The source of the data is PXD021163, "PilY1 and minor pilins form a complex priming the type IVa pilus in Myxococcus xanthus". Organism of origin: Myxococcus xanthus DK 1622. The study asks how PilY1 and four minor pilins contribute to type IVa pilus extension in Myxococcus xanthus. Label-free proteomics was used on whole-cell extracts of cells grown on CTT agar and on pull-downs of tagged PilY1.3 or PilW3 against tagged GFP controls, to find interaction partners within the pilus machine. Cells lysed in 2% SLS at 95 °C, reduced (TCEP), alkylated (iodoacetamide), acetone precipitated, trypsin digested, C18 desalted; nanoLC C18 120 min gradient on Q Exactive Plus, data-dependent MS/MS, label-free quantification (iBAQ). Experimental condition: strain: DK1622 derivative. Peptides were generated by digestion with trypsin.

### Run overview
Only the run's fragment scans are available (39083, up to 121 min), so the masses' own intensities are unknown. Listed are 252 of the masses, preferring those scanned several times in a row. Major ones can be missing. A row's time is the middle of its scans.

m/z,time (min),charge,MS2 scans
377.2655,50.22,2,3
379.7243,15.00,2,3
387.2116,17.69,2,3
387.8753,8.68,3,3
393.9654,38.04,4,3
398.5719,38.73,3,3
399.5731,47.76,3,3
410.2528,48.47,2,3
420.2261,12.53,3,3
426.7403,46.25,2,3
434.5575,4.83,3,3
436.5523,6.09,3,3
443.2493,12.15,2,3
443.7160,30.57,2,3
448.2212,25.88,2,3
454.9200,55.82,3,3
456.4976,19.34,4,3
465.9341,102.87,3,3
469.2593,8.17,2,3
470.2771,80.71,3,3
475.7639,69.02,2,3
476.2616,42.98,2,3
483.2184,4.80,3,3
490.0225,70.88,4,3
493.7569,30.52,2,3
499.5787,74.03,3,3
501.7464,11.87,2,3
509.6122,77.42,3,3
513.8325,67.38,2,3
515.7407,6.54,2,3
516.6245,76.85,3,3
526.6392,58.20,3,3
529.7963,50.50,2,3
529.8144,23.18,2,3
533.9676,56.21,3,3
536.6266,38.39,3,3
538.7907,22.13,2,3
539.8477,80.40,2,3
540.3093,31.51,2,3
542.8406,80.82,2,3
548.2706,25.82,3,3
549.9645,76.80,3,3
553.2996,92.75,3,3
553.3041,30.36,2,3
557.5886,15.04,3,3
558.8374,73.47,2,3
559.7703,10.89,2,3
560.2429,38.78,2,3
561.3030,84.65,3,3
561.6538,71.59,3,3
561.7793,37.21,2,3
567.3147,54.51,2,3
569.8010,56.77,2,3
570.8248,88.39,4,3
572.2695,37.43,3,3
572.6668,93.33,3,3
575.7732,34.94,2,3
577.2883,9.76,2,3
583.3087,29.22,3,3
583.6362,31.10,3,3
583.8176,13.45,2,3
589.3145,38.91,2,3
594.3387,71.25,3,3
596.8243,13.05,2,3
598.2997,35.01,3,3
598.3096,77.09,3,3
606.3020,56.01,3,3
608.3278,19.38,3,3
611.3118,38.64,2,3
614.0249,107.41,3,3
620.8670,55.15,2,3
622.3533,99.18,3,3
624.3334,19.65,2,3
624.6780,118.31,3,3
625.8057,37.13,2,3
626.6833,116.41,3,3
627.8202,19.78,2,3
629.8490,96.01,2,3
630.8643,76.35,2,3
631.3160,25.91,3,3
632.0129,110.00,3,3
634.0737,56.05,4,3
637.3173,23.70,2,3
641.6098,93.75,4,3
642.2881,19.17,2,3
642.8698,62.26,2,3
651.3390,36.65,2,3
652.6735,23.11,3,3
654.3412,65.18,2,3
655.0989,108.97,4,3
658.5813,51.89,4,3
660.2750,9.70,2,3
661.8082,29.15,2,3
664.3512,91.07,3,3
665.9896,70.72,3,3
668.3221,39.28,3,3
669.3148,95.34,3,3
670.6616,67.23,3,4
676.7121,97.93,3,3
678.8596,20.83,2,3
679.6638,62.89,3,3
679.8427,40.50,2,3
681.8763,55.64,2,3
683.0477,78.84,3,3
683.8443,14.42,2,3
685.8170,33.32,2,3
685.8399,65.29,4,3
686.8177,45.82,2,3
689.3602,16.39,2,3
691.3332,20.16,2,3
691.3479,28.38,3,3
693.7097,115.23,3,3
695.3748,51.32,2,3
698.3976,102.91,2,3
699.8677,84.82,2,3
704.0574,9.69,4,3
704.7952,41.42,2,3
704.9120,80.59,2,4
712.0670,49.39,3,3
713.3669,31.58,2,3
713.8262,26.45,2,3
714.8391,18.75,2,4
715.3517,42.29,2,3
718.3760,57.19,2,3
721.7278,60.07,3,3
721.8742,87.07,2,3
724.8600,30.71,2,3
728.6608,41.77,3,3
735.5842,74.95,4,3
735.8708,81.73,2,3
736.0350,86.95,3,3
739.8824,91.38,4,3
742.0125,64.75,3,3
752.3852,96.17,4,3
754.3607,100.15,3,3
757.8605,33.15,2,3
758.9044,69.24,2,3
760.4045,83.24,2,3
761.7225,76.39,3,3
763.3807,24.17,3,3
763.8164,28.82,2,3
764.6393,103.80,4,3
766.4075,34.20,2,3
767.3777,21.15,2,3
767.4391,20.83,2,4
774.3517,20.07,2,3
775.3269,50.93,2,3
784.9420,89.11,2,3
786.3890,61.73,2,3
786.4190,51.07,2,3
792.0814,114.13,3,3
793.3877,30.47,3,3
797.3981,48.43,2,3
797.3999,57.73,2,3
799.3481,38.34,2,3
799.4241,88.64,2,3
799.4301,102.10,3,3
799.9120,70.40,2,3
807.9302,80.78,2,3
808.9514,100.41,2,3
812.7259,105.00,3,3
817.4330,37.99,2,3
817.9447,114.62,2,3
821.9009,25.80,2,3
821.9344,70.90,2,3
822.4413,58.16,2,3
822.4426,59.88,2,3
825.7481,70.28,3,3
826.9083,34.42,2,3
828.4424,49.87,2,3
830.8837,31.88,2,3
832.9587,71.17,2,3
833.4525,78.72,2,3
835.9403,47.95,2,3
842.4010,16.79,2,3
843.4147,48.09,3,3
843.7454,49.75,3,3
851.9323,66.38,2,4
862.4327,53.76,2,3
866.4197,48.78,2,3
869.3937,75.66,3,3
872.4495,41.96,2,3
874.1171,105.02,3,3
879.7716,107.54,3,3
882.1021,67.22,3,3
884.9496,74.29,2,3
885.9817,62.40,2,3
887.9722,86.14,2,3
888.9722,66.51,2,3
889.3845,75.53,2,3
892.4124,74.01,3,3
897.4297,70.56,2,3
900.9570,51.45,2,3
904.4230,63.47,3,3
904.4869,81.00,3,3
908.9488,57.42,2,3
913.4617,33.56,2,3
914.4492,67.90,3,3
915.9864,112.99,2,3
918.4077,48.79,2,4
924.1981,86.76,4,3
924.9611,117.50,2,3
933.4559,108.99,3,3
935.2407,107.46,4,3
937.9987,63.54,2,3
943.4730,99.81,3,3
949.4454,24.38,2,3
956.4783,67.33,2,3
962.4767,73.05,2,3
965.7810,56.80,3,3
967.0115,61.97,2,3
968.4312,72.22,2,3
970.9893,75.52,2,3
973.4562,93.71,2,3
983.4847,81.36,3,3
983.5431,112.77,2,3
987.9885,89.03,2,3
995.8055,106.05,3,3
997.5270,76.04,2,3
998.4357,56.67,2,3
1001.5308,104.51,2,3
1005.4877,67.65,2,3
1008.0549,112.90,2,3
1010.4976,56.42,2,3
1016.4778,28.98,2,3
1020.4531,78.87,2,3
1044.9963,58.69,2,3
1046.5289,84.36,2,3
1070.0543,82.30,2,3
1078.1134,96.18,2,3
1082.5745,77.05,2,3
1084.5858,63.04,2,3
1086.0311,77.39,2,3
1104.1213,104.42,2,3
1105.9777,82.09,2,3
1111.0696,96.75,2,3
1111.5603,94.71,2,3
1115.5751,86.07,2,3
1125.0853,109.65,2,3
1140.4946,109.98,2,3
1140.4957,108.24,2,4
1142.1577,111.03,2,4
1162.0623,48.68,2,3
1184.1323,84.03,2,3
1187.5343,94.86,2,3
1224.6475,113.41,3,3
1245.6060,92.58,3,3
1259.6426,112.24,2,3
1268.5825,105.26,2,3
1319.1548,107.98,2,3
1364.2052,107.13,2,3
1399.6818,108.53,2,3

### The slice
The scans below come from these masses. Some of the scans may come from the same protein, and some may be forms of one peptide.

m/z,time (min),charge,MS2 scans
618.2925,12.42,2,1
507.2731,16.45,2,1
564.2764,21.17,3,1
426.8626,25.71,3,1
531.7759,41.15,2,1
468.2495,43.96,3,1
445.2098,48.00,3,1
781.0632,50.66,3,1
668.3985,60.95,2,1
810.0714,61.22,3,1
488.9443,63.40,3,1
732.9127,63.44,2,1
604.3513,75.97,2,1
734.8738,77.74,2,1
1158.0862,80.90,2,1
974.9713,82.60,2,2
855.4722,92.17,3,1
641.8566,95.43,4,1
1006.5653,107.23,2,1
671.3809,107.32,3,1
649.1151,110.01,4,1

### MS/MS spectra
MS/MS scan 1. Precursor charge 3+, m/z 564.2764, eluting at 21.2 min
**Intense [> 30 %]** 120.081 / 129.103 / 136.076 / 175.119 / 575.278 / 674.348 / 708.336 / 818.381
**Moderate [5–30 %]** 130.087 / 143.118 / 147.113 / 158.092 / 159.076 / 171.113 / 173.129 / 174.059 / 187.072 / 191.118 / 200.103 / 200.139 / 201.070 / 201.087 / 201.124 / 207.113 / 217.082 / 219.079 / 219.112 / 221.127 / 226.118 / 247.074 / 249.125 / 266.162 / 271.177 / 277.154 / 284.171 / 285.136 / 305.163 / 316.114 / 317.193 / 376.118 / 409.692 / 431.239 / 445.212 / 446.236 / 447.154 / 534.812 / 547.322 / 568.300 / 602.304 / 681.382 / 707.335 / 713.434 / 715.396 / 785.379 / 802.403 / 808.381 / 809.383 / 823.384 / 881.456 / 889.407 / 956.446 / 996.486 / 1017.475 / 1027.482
Suggested sequence: YGRPGATDAQVEEAAR, 0.99
Ion assignments: 175.119 y1, 575.278 y5, 136.076 imm(Y), 818.381 b8, 674.348 y6, 446.236 y4, 409.692 b8²⁺, 1017.475 b10, 158.092 y1-NH3, 317.193 y3, 445.212 b9²⁺, 802.403 y7, 602.304 b6, 226.118 internal PGA, 785.379 y7-NH3

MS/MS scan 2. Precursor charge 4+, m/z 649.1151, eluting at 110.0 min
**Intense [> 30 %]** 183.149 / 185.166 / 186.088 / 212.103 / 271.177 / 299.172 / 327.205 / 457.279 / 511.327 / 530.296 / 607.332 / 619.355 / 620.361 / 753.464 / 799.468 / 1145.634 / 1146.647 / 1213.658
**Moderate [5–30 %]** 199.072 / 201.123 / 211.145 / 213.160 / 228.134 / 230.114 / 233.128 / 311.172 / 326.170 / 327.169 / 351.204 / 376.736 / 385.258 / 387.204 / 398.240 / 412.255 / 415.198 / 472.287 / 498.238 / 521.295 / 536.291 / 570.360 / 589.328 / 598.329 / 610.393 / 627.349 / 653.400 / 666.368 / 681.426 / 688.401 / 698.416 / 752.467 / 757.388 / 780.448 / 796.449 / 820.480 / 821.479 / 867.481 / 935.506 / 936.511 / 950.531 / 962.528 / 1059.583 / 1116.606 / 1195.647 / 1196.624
Suggested sequence: LVNLAVAASELGGALPGPYTQLPNVK via the M+1 peak, 0.99
Ion assignments: 1213.658 y11, 607.332 y11²⁺, 457.279 y4, 185.166 a2, 183.149 internal LP-CO, 799.468 y7, 299.172 internal NLA, 753.464 b8 isotope, 511.327 b5, 186.088 internal GGA, 530.296 y9²⁺, 327.205 b3, 212.103 internal PN, 213.160 b2, 570.360 y5, 610.393 b6, 228.134 internal NL, 1116.606 y10, 398.240 internal VNLA, 752.467 b8, 211.145 internal LP, 1059.583 y9, 698.416 y6, 681.426 b7, 311.172 internal PNV, 521.295 y9-H2O²⁺, 962.528 y8, 598.329 y11-H2O²⁺, 950.531 b10-H2O, 230.114 internal TQ, 1196.624 y11-NH3, 415.198 internal PGPY

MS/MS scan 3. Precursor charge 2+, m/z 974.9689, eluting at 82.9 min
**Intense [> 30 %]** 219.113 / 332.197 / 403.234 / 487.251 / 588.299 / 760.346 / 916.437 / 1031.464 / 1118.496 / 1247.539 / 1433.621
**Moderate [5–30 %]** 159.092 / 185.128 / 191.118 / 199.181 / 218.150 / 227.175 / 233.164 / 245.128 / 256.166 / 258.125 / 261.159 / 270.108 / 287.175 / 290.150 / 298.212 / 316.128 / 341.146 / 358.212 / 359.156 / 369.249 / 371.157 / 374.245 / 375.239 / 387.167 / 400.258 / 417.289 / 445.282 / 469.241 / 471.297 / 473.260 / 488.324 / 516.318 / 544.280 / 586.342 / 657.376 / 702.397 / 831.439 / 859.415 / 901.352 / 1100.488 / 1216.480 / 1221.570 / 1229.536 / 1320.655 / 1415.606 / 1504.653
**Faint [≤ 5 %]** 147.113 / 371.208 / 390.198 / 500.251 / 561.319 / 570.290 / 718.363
Suggested sequence: AFLLAWESN(deam)GVGDTPGDAK, 0.99
Ion assignments: 332.197 b3, 487.251 y5, 219.113 b2, 588.299 y6, 1118.496 y12, 916.437 y10, 1433.621 y14, 760.346 y8, 1247.539 y13, 1031.464 y11, 445.282 b4, 191.118 a2, 1504.653 y15, 516.318 b5, 159.092 imm(W), 218.150 y2, 488.324 a5, 702.397 b6, 298.212 internal LLA, 469.241 y5-H2O, 1229.536 y13-H2O, 341.146 internal PGDA, 258.125 internal AW, 859.415 y9, 227.175 internal LL, 270.108 internal PGD, 831.439 b7, 1100.488 y12-H2O, 417.289 a4, 359.156 internal SN(deam)GV, 374.245 internal FLL, 199.181 internal LL-CO, 261.159 internal FL, 185.128 internal LA, 316.128 internal WE, 1415.606 y14-H2O, 387.167 internal AWE, 371.157 internal GDTP, 233.164 internal FL-CO, 390.198 y4, 371.208 internal LAW, 500.251 internal LAWE, 147.113 y1, 570.290 y6-H2O

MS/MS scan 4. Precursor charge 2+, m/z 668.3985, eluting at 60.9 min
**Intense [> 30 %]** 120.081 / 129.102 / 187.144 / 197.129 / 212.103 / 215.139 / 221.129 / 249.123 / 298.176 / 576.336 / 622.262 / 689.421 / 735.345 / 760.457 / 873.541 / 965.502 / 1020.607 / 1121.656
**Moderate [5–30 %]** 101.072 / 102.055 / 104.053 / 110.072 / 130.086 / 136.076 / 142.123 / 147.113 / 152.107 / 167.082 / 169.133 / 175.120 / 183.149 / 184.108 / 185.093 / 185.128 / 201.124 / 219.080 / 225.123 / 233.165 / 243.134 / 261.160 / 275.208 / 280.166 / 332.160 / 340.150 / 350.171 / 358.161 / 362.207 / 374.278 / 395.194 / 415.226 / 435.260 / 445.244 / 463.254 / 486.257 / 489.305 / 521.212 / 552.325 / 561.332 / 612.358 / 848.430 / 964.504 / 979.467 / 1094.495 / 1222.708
Suggested sequence: LTTFLALSDVKK, 0.99
Ion assignments: 760.457 b7, 215.139 b2, 873.541 y8, 129.102 y1-H2O, 187.144 a2, 298.176 b3-H2O, 197.129 b2-H2O, 1121.656 y10, 689.421 y6, 221.129 internal TF-CO, 120.081 imm(F), 576.336 b5, 249.123 internal TF, 1020.607 y9, 275.208 y2, 147.113 y1, 374.278 y3, 445.244 b4-H2O, 332.160 internal TTF-H2O, 561.332 y10²⁺, 130.086 y1-NH3, 233.165 internal FL-CO, 362.207 internal TFL, 463.254 b4, 552.325 y10-H2O²⁺, 261.160 internal FL, 435.260 a4, 489.305 y4, 350.171 internal TTF, 185.128 internal LA, 1222.708 y11, 201.124 internal LS

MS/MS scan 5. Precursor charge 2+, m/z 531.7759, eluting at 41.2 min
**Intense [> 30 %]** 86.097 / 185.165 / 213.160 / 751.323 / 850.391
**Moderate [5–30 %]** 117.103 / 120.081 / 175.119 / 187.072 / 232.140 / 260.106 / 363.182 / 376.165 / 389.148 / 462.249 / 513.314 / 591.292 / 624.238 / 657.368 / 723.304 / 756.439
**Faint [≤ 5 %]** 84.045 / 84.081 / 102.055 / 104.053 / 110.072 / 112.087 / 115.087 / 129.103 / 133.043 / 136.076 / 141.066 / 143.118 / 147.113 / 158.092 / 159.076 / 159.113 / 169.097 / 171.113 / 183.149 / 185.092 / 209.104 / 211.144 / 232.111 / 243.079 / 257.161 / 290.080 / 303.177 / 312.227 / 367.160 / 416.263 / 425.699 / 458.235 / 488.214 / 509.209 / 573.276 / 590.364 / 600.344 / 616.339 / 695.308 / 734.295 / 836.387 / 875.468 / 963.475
Suggested sequence: VIVC(cam)EVMGR, 0.99
Ion assignments: 185.165 a2, 86.097 imm(L/I), 850.391 y7, 213.160 b2, 751.323 y6, 591.292 y5, 462.249 y4, 175.119 y1, 389.148 internal VC(cam)E, 260.106 internal VC(cam), 376.165 y6²⁺, 232.140 y2, 363.182 y3, 290.080 internal C(cam)E, 963.475 y8, 232.111 internal VC(cam)-CO, 488.214 internal VC(cam)EV, 573.276 y5-H2O, 312.227 b3, 158.092 y1-NH3, 133.043 imm(C(cam)), 425.699 y7²⁺, 112.087 imm(R-NH3), 102.055 imm(E), 734.295 y6-NH3, 84.045 imm(E-H2O), 104.053 imm(M), 367.160 y6-H2O²⁺

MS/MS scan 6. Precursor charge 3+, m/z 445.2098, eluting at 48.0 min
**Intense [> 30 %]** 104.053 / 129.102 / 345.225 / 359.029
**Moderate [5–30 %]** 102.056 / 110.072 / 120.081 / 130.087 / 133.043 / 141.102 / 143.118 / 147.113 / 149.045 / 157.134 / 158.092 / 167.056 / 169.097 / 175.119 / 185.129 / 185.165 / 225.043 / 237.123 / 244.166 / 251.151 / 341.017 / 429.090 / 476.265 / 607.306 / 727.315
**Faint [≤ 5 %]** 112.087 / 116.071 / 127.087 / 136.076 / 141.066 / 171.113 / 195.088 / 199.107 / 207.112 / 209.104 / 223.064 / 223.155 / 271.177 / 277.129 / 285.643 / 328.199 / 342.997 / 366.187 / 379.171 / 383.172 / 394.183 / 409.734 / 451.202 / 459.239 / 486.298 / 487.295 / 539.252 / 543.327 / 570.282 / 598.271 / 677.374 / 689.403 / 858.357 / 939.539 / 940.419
Suggested sequence: ANAHGFEMMGLR, 0.99
Ion assignments: 104.053 imm(M), 345.225 y3, 476.265 y4, 120.081 imm(F), 110.072 imm(H), 175.119 y1, 727.315 b7, 607.306 y5, 158.092 a2, 102.056 imm(E), 451.202 b5, 328.199 y3-NH3, 598.271 b6, 394.183 b4, 459.239 y4-NH3, 539.252 y9²⁺, 271.177 y2-NH3, 570.282 a6, 112.087 imm(R-NH3), 366.187 a4, 858.357 b8

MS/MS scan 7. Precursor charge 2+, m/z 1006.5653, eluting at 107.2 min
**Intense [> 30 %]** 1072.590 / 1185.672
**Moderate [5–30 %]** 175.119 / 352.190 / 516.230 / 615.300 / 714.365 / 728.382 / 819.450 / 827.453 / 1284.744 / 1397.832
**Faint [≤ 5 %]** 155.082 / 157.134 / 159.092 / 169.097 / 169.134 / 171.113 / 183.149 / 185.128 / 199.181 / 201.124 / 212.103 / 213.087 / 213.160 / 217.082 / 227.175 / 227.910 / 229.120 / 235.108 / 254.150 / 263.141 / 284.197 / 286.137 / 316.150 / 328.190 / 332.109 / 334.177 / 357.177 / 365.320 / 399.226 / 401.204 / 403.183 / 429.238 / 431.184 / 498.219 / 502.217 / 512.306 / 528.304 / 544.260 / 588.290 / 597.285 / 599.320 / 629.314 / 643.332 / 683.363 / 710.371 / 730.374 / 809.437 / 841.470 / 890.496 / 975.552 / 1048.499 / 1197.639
Suggested sequence: ALDTDVLVLPGVGAFGAAVAR, 0.99
Ion assignments: 1072.590 y12, 1185.672 y13, 1284.744 y14, 615.300 b6, 728.382 b7, 1397.832 y15, 827.453 b8, 175.119 y1, 516.230 b5, 819.450 y9, 185.128 b2, 597.285 b6-H2O, 217.082 internal DT, 710.371 b7-H2O, 332.109 internal DTD, 498.219 b5-H2O, 316.150 internal TDV, 213.160 internal VL, 171.113 internal AV, 201.124 internal LD-CO, 157.134 a2, 429.238 internal TDVL, 401.204 b4, 328.190 internal DVL, 809.437 b8-H2O, 229.120 internal LD, 155.082 internal PG, 254.150 internal PGV

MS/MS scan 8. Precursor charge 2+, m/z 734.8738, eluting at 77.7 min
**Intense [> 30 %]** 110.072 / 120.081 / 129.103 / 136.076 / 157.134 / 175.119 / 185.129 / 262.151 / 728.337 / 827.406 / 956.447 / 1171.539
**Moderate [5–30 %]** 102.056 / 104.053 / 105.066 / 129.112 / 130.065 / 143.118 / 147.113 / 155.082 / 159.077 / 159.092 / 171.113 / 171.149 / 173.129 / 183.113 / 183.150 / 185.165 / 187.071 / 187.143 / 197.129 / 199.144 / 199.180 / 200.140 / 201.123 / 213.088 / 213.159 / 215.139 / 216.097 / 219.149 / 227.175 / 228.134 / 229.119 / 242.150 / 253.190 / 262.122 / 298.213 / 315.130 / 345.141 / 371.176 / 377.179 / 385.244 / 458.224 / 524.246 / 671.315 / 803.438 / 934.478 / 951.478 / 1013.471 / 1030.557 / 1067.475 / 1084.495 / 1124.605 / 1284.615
Suggested sequence: ALLSQEVGFFDSR, 0.99
Ion assignments: 185.129 b2, 262.151 y2, 728.337 y6, 157.134 a2, 120.081 imm(F), 1171.539 y10, 827.406 y7, 956.447 y8, 175.119 y1, 216.097 internal SQ, 201.123 internal LS, 671.315 y5, 298.213 b3, 1284.615 y11, 524.246 y4, 173.129 internal LS-CO, 183.113 internal LS-H2O, 199.180 internal LL-CO, 345.141 internal SQE, 229.119 internal EV, 102.056 imm(E), 458.224 internal LSQE, 227.175 internal LL, 377.179 y3, 385.244 b4, 1067.475 y9-NH3

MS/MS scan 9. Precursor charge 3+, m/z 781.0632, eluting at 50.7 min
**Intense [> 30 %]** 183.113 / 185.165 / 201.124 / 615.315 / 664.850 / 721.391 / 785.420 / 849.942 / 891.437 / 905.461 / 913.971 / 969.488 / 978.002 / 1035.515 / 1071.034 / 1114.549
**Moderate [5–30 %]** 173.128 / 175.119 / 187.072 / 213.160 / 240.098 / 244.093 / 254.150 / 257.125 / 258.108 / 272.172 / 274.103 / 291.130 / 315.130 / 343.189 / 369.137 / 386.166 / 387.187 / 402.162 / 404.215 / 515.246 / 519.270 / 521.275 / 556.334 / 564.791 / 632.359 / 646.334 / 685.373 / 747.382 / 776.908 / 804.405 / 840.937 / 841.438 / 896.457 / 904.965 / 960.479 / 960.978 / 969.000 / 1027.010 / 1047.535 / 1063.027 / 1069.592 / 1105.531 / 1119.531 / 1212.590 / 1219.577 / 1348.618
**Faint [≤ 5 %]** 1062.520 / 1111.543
Suggested sequence: LSADQQEQLVTSGALDEAGRPR, 0.99
Ion assignments: 849.942 y16²⁺, 913.971 y17²⁺, 785.420 y15²⁺, 664.850 y13²⁺, 615.315 y12²⁺, 721.391 y14²⁺, 1035.515 b20²⁺, 1071.034 y20²⁺, 969.488 y18-NH3²⁺, 1114.549 y21²⁺, 978.002 y18²⁺, 201.124 b2, 183.113 b2-H2O, 905.461 y17-NH3²⁺, 185.165 internal LV-CO, 173.128 a2, 685.373 y6, 254.150 b3-H2O, 244.093 internal DQ, 213.160 internal LV, 841.438 y16-H2O²⁺ isotope, 387.187 b4, 274.103 internal SAD, 776.908 y15-NH3²⁺, 564.791 y11²⁺, 840.937 y16-H2O²⁺, 315.130 internal ADQ, 272.172 y2, 402.162 internal SADQ, 521.275 y10²⁺, 240.098 internal QE-H2O, 904.965 y17-H2O²⁺, 556.334 y5, 258.108 internal QE, 257.125 internal QQ, 1063.027 y20-NH3²⁺ isotope, 187.072 internal AD, 969.000 y18-H2O²⁺, 515.246 b5, 343.189 y6²⁺, 1212.590 y12-NH3, 896.457 y8-NH3, 175.119 y1, 386.166 internal QQE, 1062.520 y20-NH3²⁺, 1111.543 y11-NH3

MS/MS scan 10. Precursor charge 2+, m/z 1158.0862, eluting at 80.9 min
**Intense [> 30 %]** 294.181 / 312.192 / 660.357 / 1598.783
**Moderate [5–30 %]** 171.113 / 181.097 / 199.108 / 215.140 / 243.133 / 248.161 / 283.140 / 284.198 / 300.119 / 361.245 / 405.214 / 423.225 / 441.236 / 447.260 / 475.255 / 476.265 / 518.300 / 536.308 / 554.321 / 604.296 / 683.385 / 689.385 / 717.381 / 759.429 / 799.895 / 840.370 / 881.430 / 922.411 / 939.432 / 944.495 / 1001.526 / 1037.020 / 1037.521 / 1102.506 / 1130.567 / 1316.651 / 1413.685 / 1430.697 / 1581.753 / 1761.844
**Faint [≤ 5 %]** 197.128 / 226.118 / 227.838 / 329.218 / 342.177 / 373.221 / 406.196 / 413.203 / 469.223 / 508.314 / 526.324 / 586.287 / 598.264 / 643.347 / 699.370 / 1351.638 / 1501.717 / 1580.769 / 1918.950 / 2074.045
Suggested sequence: EIPTLYPANWEGGQVPSDITK, 0.99
Ion assignments: 1598.783 y15, 660.357 y6, 312.192 a3, 181.097 internal PT-H2O, 1761.844 y16, 199.108 internal PT, 1001.526 y10, 475.255 internal PTLY, 423.225 b4-H2O, 215.140 a2, 441.236 b4, 1037.521 y19²⁺ isotope, 536.308 b5-H2O, 1130.567 y11, 554.321 b5, 717.381 b6, 248.161 y2, 759.429 y7, 1316.651 y12, 1037.020 y19²⁺, 799.895 y15²⁺, 243.133 b2, 1413.685 y13-NH3, 1430.697 y13, 171.113 internal PT-CO, 881.430 y16²⁺, 283.140 internal PAN, 944.495 y9, 476.265 y4, 361.245 y3, 1581.753 y15-NH3, 300.119 internal PSD, 689.385 a6, 598.264 internal PANWE, 1501.717 y14, 699.370 b6-H2O, 342.177 internal GGQV, 643.347 internal PTLYPA, 413.203 internal PSDI, 1580.769 y15-H2O, 197.128 internal VP, 469.223 internal PANW, 526.324 a5

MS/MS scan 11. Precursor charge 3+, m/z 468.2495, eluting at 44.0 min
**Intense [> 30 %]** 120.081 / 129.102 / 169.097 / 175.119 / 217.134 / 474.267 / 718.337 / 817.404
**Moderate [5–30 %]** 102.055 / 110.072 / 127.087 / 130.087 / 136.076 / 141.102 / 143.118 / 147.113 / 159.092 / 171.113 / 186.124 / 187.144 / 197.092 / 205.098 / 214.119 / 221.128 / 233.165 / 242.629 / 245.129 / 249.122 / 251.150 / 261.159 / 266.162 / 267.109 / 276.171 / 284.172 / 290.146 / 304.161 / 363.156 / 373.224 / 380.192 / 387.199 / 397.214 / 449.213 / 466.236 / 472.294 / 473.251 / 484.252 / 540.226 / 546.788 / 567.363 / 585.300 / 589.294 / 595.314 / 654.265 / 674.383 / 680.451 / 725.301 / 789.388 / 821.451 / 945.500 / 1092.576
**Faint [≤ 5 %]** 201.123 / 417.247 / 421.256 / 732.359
Suggested sequence: VNPFKVEN(deam)GLER, 0.99
Ion assignments: 120.081 imm(F), 474.267 y4, 817.404 y7, 217.134 internal PF-CO, 718.337 y6, 175.119 y1, 589.294 y5, 214.119 b2, 595.314 y10²⁺, 197.092 b2-NH3, 245.129 internal PF, 945.500 y8, 473.251 y8²⁺, 276.171 internal FK, 186.124 a2, 397.214 y10³⁺, 546.788 y9²⁺, 373.224 internal PFK, 102.055 imm(E), 304.161 y2, 472.294 internal PFKV, 143.118 internal GL-CO, 1092.576 y9, 171.113 internal GL, 417.247 y3

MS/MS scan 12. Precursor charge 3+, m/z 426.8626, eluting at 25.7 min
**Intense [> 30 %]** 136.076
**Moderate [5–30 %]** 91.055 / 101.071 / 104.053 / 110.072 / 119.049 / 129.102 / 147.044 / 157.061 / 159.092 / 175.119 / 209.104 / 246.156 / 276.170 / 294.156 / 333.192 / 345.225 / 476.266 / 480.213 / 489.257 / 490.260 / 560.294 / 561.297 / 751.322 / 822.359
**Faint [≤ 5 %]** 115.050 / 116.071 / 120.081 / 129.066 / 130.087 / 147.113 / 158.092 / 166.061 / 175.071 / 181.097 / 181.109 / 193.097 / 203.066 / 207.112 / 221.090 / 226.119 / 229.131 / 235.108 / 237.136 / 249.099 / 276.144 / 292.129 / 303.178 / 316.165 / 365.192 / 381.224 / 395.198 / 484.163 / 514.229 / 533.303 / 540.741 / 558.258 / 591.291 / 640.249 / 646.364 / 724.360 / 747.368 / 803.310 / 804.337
Suggested sequence: YGVHAC(cam)DMVAR, 0.99
Ion assignments: 136.076 imm(Y), 110.072 imm(H), 175.119 y1, 480.213 y8²⁺, 822.359 y7, 345.225 y3, 246.156 y2, 294.156 internal GVH, 751.322 y6, 476.266 y4, 104.053 imm(M), 209.104 internal HA, 558.258 y10²⁺, 591.291 y5, 193.097 a2, 158.092 y1-NH3, 803.310 b7, 237.136 internal VH, 229.131 y2-NH3, 365.192 internal GVHA, 221.090 b2, 484.163 internal HAC(cam)D, 181.109 internal HA-CO

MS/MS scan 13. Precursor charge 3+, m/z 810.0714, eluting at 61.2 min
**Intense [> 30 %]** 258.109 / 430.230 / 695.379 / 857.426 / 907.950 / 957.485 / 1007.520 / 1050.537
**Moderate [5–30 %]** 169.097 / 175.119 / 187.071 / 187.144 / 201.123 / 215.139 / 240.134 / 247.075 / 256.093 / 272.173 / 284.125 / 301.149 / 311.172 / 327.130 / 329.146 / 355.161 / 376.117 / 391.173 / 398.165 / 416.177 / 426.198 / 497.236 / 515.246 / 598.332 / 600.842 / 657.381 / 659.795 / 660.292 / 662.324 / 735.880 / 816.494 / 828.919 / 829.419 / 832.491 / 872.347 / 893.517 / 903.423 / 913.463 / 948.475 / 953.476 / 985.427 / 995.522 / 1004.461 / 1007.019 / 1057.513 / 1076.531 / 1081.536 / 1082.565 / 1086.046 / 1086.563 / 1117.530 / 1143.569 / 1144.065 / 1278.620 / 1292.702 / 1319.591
Suggested sequence: AADASVVTGWTTHEADRFPAAVR, 0.99
Ion assignments: 957.485 y17²⁺, 907.950 y16²⁺, 258.109 b3, 857.426 y15²⁺, 1050.537 y19²⁺, 1007.520 y18²⁺ isotope, 175.119 y1, 1007.019 y18²⁺, 329.146 b4, 497.236 b6-H2O, 1144.065 y21²⁺ isotope, 398.165 b5-H2O, 829.419 y14²⁺ isotope, 240.134 internal PAA, 828.919 y14²⁺, 169.097 internal PA, 735.880 y13²⁺, 1086.046 y20²⁺, 301.149 a4, 416.177 b5, 187.071 internal AD, 515.246 b6, 201.123 internal VT, 1143.569 y21²⁺, 948.475 y17-H2O²⁺

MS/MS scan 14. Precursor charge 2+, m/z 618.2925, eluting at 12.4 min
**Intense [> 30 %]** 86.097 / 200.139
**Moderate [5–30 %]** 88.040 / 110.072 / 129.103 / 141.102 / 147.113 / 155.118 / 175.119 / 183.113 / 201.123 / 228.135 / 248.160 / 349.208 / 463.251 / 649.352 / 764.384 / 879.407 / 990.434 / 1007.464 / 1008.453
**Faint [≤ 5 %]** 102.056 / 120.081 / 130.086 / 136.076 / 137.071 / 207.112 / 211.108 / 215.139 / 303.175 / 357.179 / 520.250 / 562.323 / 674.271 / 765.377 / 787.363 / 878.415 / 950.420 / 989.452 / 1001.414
Suggested sequence: NIEDN(deam)SVNTTK, 0.99
Ion assignments: 200.139 a2, 86.097 imm(L/I), 1008.453 y9, 228.135 b2, 879.407 y8, 463.251 y4, 88.040 imm(D), 649.352 y6, 129.103 y1-H2O, 764.384 y7, 248.160 y2, 990.434 y9-H2O, 147.113 y1, 349.208 y3, 357.179 b3, 674.271 b6, 102.056 imm(E), 130.086 y1-NH3, 562.323 y5, 211.108 b2-NH3

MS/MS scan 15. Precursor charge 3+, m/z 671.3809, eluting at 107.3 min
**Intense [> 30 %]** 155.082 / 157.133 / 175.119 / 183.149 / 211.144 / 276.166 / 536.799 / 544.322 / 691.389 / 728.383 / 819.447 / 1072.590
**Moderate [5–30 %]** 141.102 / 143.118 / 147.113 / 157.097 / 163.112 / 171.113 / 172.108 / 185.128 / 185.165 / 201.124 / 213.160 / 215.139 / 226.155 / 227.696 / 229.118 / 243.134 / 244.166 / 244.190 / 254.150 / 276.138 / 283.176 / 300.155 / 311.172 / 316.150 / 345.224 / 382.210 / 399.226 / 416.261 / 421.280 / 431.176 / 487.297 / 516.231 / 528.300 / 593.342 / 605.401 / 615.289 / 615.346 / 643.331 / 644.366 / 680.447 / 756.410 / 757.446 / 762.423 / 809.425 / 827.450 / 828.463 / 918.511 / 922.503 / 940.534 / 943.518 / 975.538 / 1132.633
Same neutral mass as scan 7, at another charge and at about the same time. The peaks in common include that scan's b2, b5, b7, b8, y1, y9 and y12.
Suggested sequence: ALDTDVLVLPGVGAFGAAVAR, 0.99
Ion assignments: 819.447 y9, 544.322 y6, 1072.590 y12, 536.799 y12²⁺, 691.389 y7, 211.144 internal LP, 155.082 internal PG, 157.133 a2, 175.119 y1, 183.149 internal LP-CO, 728.383 b7, 827.450 b8, 254.150 internal PGV, 311.172 internal PGVG, 143.118 internal AV-CO, 185.128 b2, 185.165 internal VL-CO, 975.538 y11, 416.261 y4, 171.113 internal AV, 940.534 b9, 213.160 internal VL, 762.423 y8, 593.342 y13²⁺, 918.511 y10, 487.297 y5, 516.231 b5, 300.155 b3, 345.224 y3, 382.210 internal PGVGA, 229.118 internal LD, 157.097 internal GV, 201.124 internal LD-CO, 431.176 internal DTDV, 316.150 internal TDV

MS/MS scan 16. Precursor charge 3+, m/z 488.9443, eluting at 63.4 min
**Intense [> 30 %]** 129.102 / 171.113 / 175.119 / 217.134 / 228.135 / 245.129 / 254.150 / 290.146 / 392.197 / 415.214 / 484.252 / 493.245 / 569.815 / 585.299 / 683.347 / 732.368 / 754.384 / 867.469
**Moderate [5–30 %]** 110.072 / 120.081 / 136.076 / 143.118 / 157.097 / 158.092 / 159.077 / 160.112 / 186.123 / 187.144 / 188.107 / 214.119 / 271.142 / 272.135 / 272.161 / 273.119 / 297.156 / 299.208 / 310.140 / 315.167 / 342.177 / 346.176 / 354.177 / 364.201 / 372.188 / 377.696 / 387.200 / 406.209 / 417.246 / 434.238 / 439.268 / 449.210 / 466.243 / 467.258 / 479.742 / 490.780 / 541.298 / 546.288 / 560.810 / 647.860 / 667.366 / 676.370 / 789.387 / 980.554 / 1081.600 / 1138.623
Suggested sequence: LGGVGTILAHEIER, 0.99
Ion assignments: 754.384 y6, 175.119 y1, 867.469 y7, 683.347 y5, 129.102 internal GV-CO, 171.113 b2, 228.135 b3, 569.815 y10²⁺, 254.150 internal GTI-H2O, 546.288 y4, 980.554 y8, 143.118 a2, 1138.623 y10, 676.370 y13²⁺, 342.177 y5²⁺, 434.238 y7²⁺, 417.246 y3, 110.072 imm(H), 377.696 y6²⁺, 490.780 y8²⁺, 272.161 internal GTI, 214.119 internal GGV, 157.097 internal GV, 467.258 b6-H2O, 560.810 y10-H2O²⁺, 1081.600 y9, 647.860 y12²⁺, 158.092 y1-NH3, 315.167 internal GVGT, 271.142 internal GGVG, 159.077 internal GT, 667.366 y13-H2O²⁺

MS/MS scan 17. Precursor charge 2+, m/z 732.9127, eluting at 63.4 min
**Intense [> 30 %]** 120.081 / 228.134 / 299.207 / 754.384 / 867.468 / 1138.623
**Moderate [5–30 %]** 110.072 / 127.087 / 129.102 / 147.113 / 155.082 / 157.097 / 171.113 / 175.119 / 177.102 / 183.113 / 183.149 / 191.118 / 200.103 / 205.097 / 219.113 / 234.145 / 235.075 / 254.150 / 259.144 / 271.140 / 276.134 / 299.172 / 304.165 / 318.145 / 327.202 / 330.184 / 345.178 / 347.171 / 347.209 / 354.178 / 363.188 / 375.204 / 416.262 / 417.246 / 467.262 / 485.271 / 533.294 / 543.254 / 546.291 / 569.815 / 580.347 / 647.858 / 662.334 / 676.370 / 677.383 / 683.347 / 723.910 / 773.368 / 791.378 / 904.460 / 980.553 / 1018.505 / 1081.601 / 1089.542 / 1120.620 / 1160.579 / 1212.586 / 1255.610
Same neutral mass as scan 16, in a different charge state and at about the same time. Shared peaks include scan 16's y6, y7, y8, y9, y10, y10²⁺, y12²⁺ and y13²⁺.
Suggested sequence: LGGVGTILAHEIER, 0.99
Ion assignments: 867.468 y7, 1138.623 y10, 228.134 b3, 754.384 y6, 299.207 a4, 683.347 y5, 304.165 y2, 129.102 internal GV-CO, 175.119 y1, 980.553 y8, 569.815 y10²⁺, 467.262 b6-H2O, 171.113 b2, 1081.601 y9, 546.291 y4, 676.370 y13²⁺, 580.347 b7-H2O, 157.097 internal GV, 417.246 y3, 723.910 precursor-H2O²⁺, 647.858 y12²⁺, 271.140 internal GGVG, 110.072 imm(H), 327.202 b4, 1120.620 y10-H2O, 485.271 b6

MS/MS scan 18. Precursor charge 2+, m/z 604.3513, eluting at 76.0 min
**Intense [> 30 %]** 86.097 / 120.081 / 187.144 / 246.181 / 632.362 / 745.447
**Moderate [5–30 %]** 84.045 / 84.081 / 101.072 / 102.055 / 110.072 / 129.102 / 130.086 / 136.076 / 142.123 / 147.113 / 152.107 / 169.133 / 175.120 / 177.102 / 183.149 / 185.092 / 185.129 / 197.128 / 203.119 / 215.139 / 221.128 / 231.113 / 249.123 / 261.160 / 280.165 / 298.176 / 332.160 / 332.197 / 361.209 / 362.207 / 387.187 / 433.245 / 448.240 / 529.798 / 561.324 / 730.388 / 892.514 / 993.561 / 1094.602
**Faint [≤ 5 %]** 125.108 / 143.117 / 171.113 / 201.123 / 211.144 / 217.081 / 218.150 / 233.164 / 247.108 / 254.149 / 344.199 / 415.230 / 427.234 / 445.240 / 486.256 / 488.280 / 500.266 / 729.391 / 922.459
Relative to scan 4, the neutral mass is about 128.09 Da lighter. Recurring here: that scan's b2 and y1. Shifted by that mass: that scan's y3 to 246.181 (y2 here), y4 to 361.209 (y3 here), y6 to 561.324 (y5 here), y8 to 745.447 (y7 here), y9 to 892.514 (y8 here).
Suggested sequence: LTTFLALSDVK, 0.99
Ion assignments: 86.097 imm(L/I), 120.081 imm(F), 187.144 a2, 745.447 y7, 632.362 y6, 246.181 y2, 993.561 y9, 197.128 b2-H2O, 221.128 internal TF-CO, 215.139 b2, 147.113 y1, 298.176 b3-H2O, 448.240 y4, 892.514 y8, 561.324 y5, 129.102 y1-H2O, 249.123 internal TF, 84.081 imm(K-NH3), 130.086 y1-NH3, 362.207 internal TFL, 1094.602 y10, 361.209 y3, 261.160 internal FL, 387.187 internal ALSD, 433.245 internal TFLA, 185.129 internal LA, 332.197 internal FLA, 231.113 internal TF-H2O, 201.123 internal LS, 233.164 internal FL-CO, 488.280 y9-H2O²⁺, 445.240 b4-H2O, 344.199 internal TFL-H2O

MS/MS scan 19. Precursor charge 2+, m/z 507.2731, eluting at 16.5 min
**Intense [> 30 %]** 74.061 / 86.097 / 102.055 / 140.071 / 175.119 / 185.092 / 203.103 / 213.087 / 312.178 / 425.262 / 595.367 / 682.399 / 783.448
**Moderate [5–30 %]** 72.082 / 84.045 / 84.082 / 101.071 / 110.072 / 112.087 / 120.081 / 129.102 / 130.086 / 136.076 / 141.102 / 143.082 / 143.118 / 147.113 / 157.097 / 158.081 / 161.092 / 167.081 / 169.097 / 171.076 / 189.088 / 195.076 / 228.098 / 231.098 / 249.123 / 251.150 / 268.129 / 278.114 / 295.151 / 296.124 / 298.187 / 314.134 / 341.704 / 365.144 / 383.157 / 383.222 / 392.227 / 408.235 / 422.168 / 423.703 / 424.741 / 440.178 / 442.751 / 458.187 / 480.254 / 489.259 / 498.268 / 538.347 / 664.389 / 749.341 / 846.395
Suggested sequence: ETTSGILHR, 0.99
Ion assignments: 595.367 y5, 175.119 y1, 682.399 y6, 425.262 y3, 783.448 y7, 74.061 imm(T), 312.178 y2, 213.087 b2-H2O, 203.103 a2, 86.097 imm(L/I), 102.055 a1, 538.347 y4, 110.072 imm(H), 314.134 b3-H2O, 341.704 y6²⁺, 498.268 precursor-H2O²⁺, 231.098 b2, 84.045 imm(E-H2O), 161.092 internal TS-CO, 392.227 y7²⁺, 383.222 y7-H2O²⁺, 298.187 y5²⁺, 171.076 internal TS-H2O, 189.088 internal TS, 458.187 b5-H2O, 112.087 imm(R-NH3), 408.235 y3-NH3, 295.151 y2-NH3, 251.150 internal LH, 664.389 y6-H2O, 442.751 y8²⁺

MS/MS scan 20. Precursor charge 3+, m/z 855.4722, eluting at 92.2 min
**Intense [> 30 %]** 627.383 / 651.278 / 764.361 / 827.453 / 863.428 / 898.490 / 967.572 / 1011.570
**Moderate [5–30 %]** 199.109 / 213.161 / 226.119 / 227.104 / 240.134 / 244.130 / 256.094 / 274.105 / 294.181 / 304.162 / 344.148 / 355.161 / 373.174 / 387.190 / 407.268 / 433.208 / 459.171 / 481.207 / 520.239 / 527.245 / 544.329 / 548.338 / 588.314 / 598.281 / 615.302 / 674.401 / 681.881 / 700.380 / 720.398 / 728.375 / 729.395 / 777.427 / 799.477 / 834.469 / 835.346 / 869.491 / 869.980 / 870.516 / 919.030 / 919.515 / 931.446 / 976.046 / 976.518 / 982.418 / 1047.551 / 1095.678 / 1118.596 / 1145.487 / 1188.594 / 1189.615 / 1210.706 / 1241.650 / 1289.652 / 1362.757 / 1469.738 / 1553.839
Suggested sequence: KEDLEIVAINDLDKPAALAHLFK via the M+1 peak, 0.90
Ion assignments: 967.572 y9, 827.453 b7, 1011.570 b9, 898.490 b8, 294.181 y2, 728.375 b6, 355.161 b3-H2O, 240.134 b2-H2O, 373.174 b3, 548.338 y10²⁺, 615.302 b5, 598.281 b5-NH3, 870.516 y8, 1095.678 y10, 1210.706 y11, 407.268 y3, 544.329 y4, 799.477 y7, 344.148 internal DLD

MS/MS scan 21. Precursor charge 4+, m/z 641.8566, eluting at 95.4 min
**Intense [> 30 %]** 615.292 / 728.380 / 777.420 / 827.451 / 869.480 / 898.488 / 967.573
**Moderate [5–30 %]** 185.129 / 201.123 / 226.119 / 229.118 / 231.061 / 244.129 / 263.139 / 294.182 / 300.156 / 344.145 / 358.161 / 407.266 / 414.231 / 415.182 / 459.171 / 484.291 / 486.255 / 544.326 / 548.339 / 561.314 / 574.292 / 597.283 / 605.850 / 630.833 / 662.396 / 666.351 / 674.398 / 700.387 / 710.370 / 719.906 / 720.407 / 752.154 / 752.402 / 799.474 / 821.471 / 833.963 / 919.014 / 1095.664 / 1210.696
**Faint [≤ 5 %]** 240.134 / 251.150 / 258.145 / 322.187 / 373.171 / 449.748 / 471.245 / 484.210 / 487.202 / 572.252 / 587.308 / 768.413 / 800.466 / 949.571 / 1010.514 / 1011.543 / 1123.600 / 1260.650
Suggested sequence: KEDLEIVAINDLDKPAALAHLFK via the M+1 peak, 0.90
Ion assignments: 728.380 b6, 967.573 y9, 615.292 b5, 827.451 b7, 898.488 b8, 344.145 internal DLD, 294.182 y2, 720.407 y13²⁺ isotope, 719.906 y13²⁺, 244.129 internal DK, 700.387 a6, 229.118 internal DL, 799.474 y7, 185.129 internal AI, 544.326 y4, 548.339 y10²⁺, 407.266 y3, 1210.696 y11, 201.123 internal DL-CO, 486.255 b4, 1095.664 y10, 414.231 b7²⁺, 358.161 internal EDL, 597.283 b5-H2O, 662.396 y12²⁺, 484.291 y9²⁺, 710.370 b6-H2O, 561.314 internal PAALAH, 605.850 y11²⁺, 373.171 b3, 471.245 internal DLEI, 240.134 b2-H2O, 258.145 b2, 322.187 internal LAH, 768.413 y14-NH3²⁺, 251.150 internal HL, 487.202 internal EDLE, 449.748 b8²⁺

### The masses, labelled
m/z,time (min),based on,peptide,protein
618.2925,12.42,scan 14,NIEDN(deam)SVNTTK,Fungal lipase-type domain-containing protein (Q1D6U2)
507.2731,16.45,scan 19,ETTSGILHR,pfkA
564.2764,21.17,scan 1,YGRPGATDAQVEEAAR,"Efflux ABC transporter, permease/ATP-binding protein (Q1DDB6)"
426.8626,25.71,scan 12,YGVHAC(cam)DMVAR,pfkA
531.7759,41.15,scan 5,VIVC(cam)EVMGR,pfkA
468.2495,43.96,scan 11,VNPFKVEN(deam)GLER,pfkA
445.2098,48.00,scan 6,ANAHGFEMMGLR,pfkA
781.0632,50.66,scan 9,LSADQQEQLVTSGALDEAGRPR,pfkA
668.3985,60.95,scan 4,LTTFLALSDVKK,Fungal lipase-type domain-containing protein (Q1D6U2)
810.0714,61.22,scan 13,AADASVVTGWTTHEADRFPAAVR,hisH
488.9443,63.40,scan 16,LGGVGTILAHEIER,pfkA
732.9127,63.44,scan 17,LGGVGTILAHEIER,pfkA
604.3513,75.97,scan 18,LTTFLALSDVK,Fungal lipase-type domain-containing protein (Q1D6U2)
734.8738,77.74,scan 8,ALLSQEVGFFDSR,"Efflux ABC transporter, permease/ATP-binding protein (Q1DDB6)"
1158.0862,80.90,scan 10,EIPTLYPANWEGGQVPSDITK,Fungal lipase-type domain-containing protein (Q1D6U2)
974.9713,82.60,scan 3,AFLLAWESN(deam)GVGDTPGDAK,Fungal lipase-type domain-containing protein (Q1D6U2)
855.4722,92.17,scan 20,KEDLEIVAINDLDKPAALAHLFK via the M+1 peak,gapA
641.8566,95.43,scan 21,KEDLEIVAINDLDKPAALAHLFK via the M+1 peak,gapA
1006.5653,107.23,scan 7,ALDTDVLVLPGVGAFGAAVAR,hisH
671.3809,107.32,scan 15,ALDTDVLVLPGVGAFGAAVAR,hisH
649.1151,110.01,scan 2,LVNLAVAASELGGALPGPYTQLPNVK via the M+1 peak,Fungal lipase-type domain-containing protein (Q1D6U2)

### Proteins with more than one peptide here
- Scans 1 and 8: 2 peptides of Efflux ABC transporter, permease/ATP-binding protein (MXAN_1097, Q1DDB6). These scans cover residues 112-124 and 445-460 of its 588 residues.
- Scans 2, 3, 4, 10, 14 and 18: 6 peptides of Fungal lipase-type domain-containing protein (MXAN_3434, Q1D6U2). These scans cover residues 24-42, 52-63, 119-129 and 286-332 of its 405 residues.
- Scans 5, 6, 9, 11, 12, 16, 17 and 19: 7 peptides of ATP-dependent 6-phosphofructokinase (pfkA, Q1CYM6). These scans cover residues 26-37, 54-62, 72-83, 162-170, 227-262 and 293-303 of its 345 residues.
- Scans 7, 13 and 15: 2 peptides of Imidazole glycerol phosphate synthase subunit HisH (hisH, Q1D4M1). These scans cover residues 37-57 and 144-166 of its 197 residues.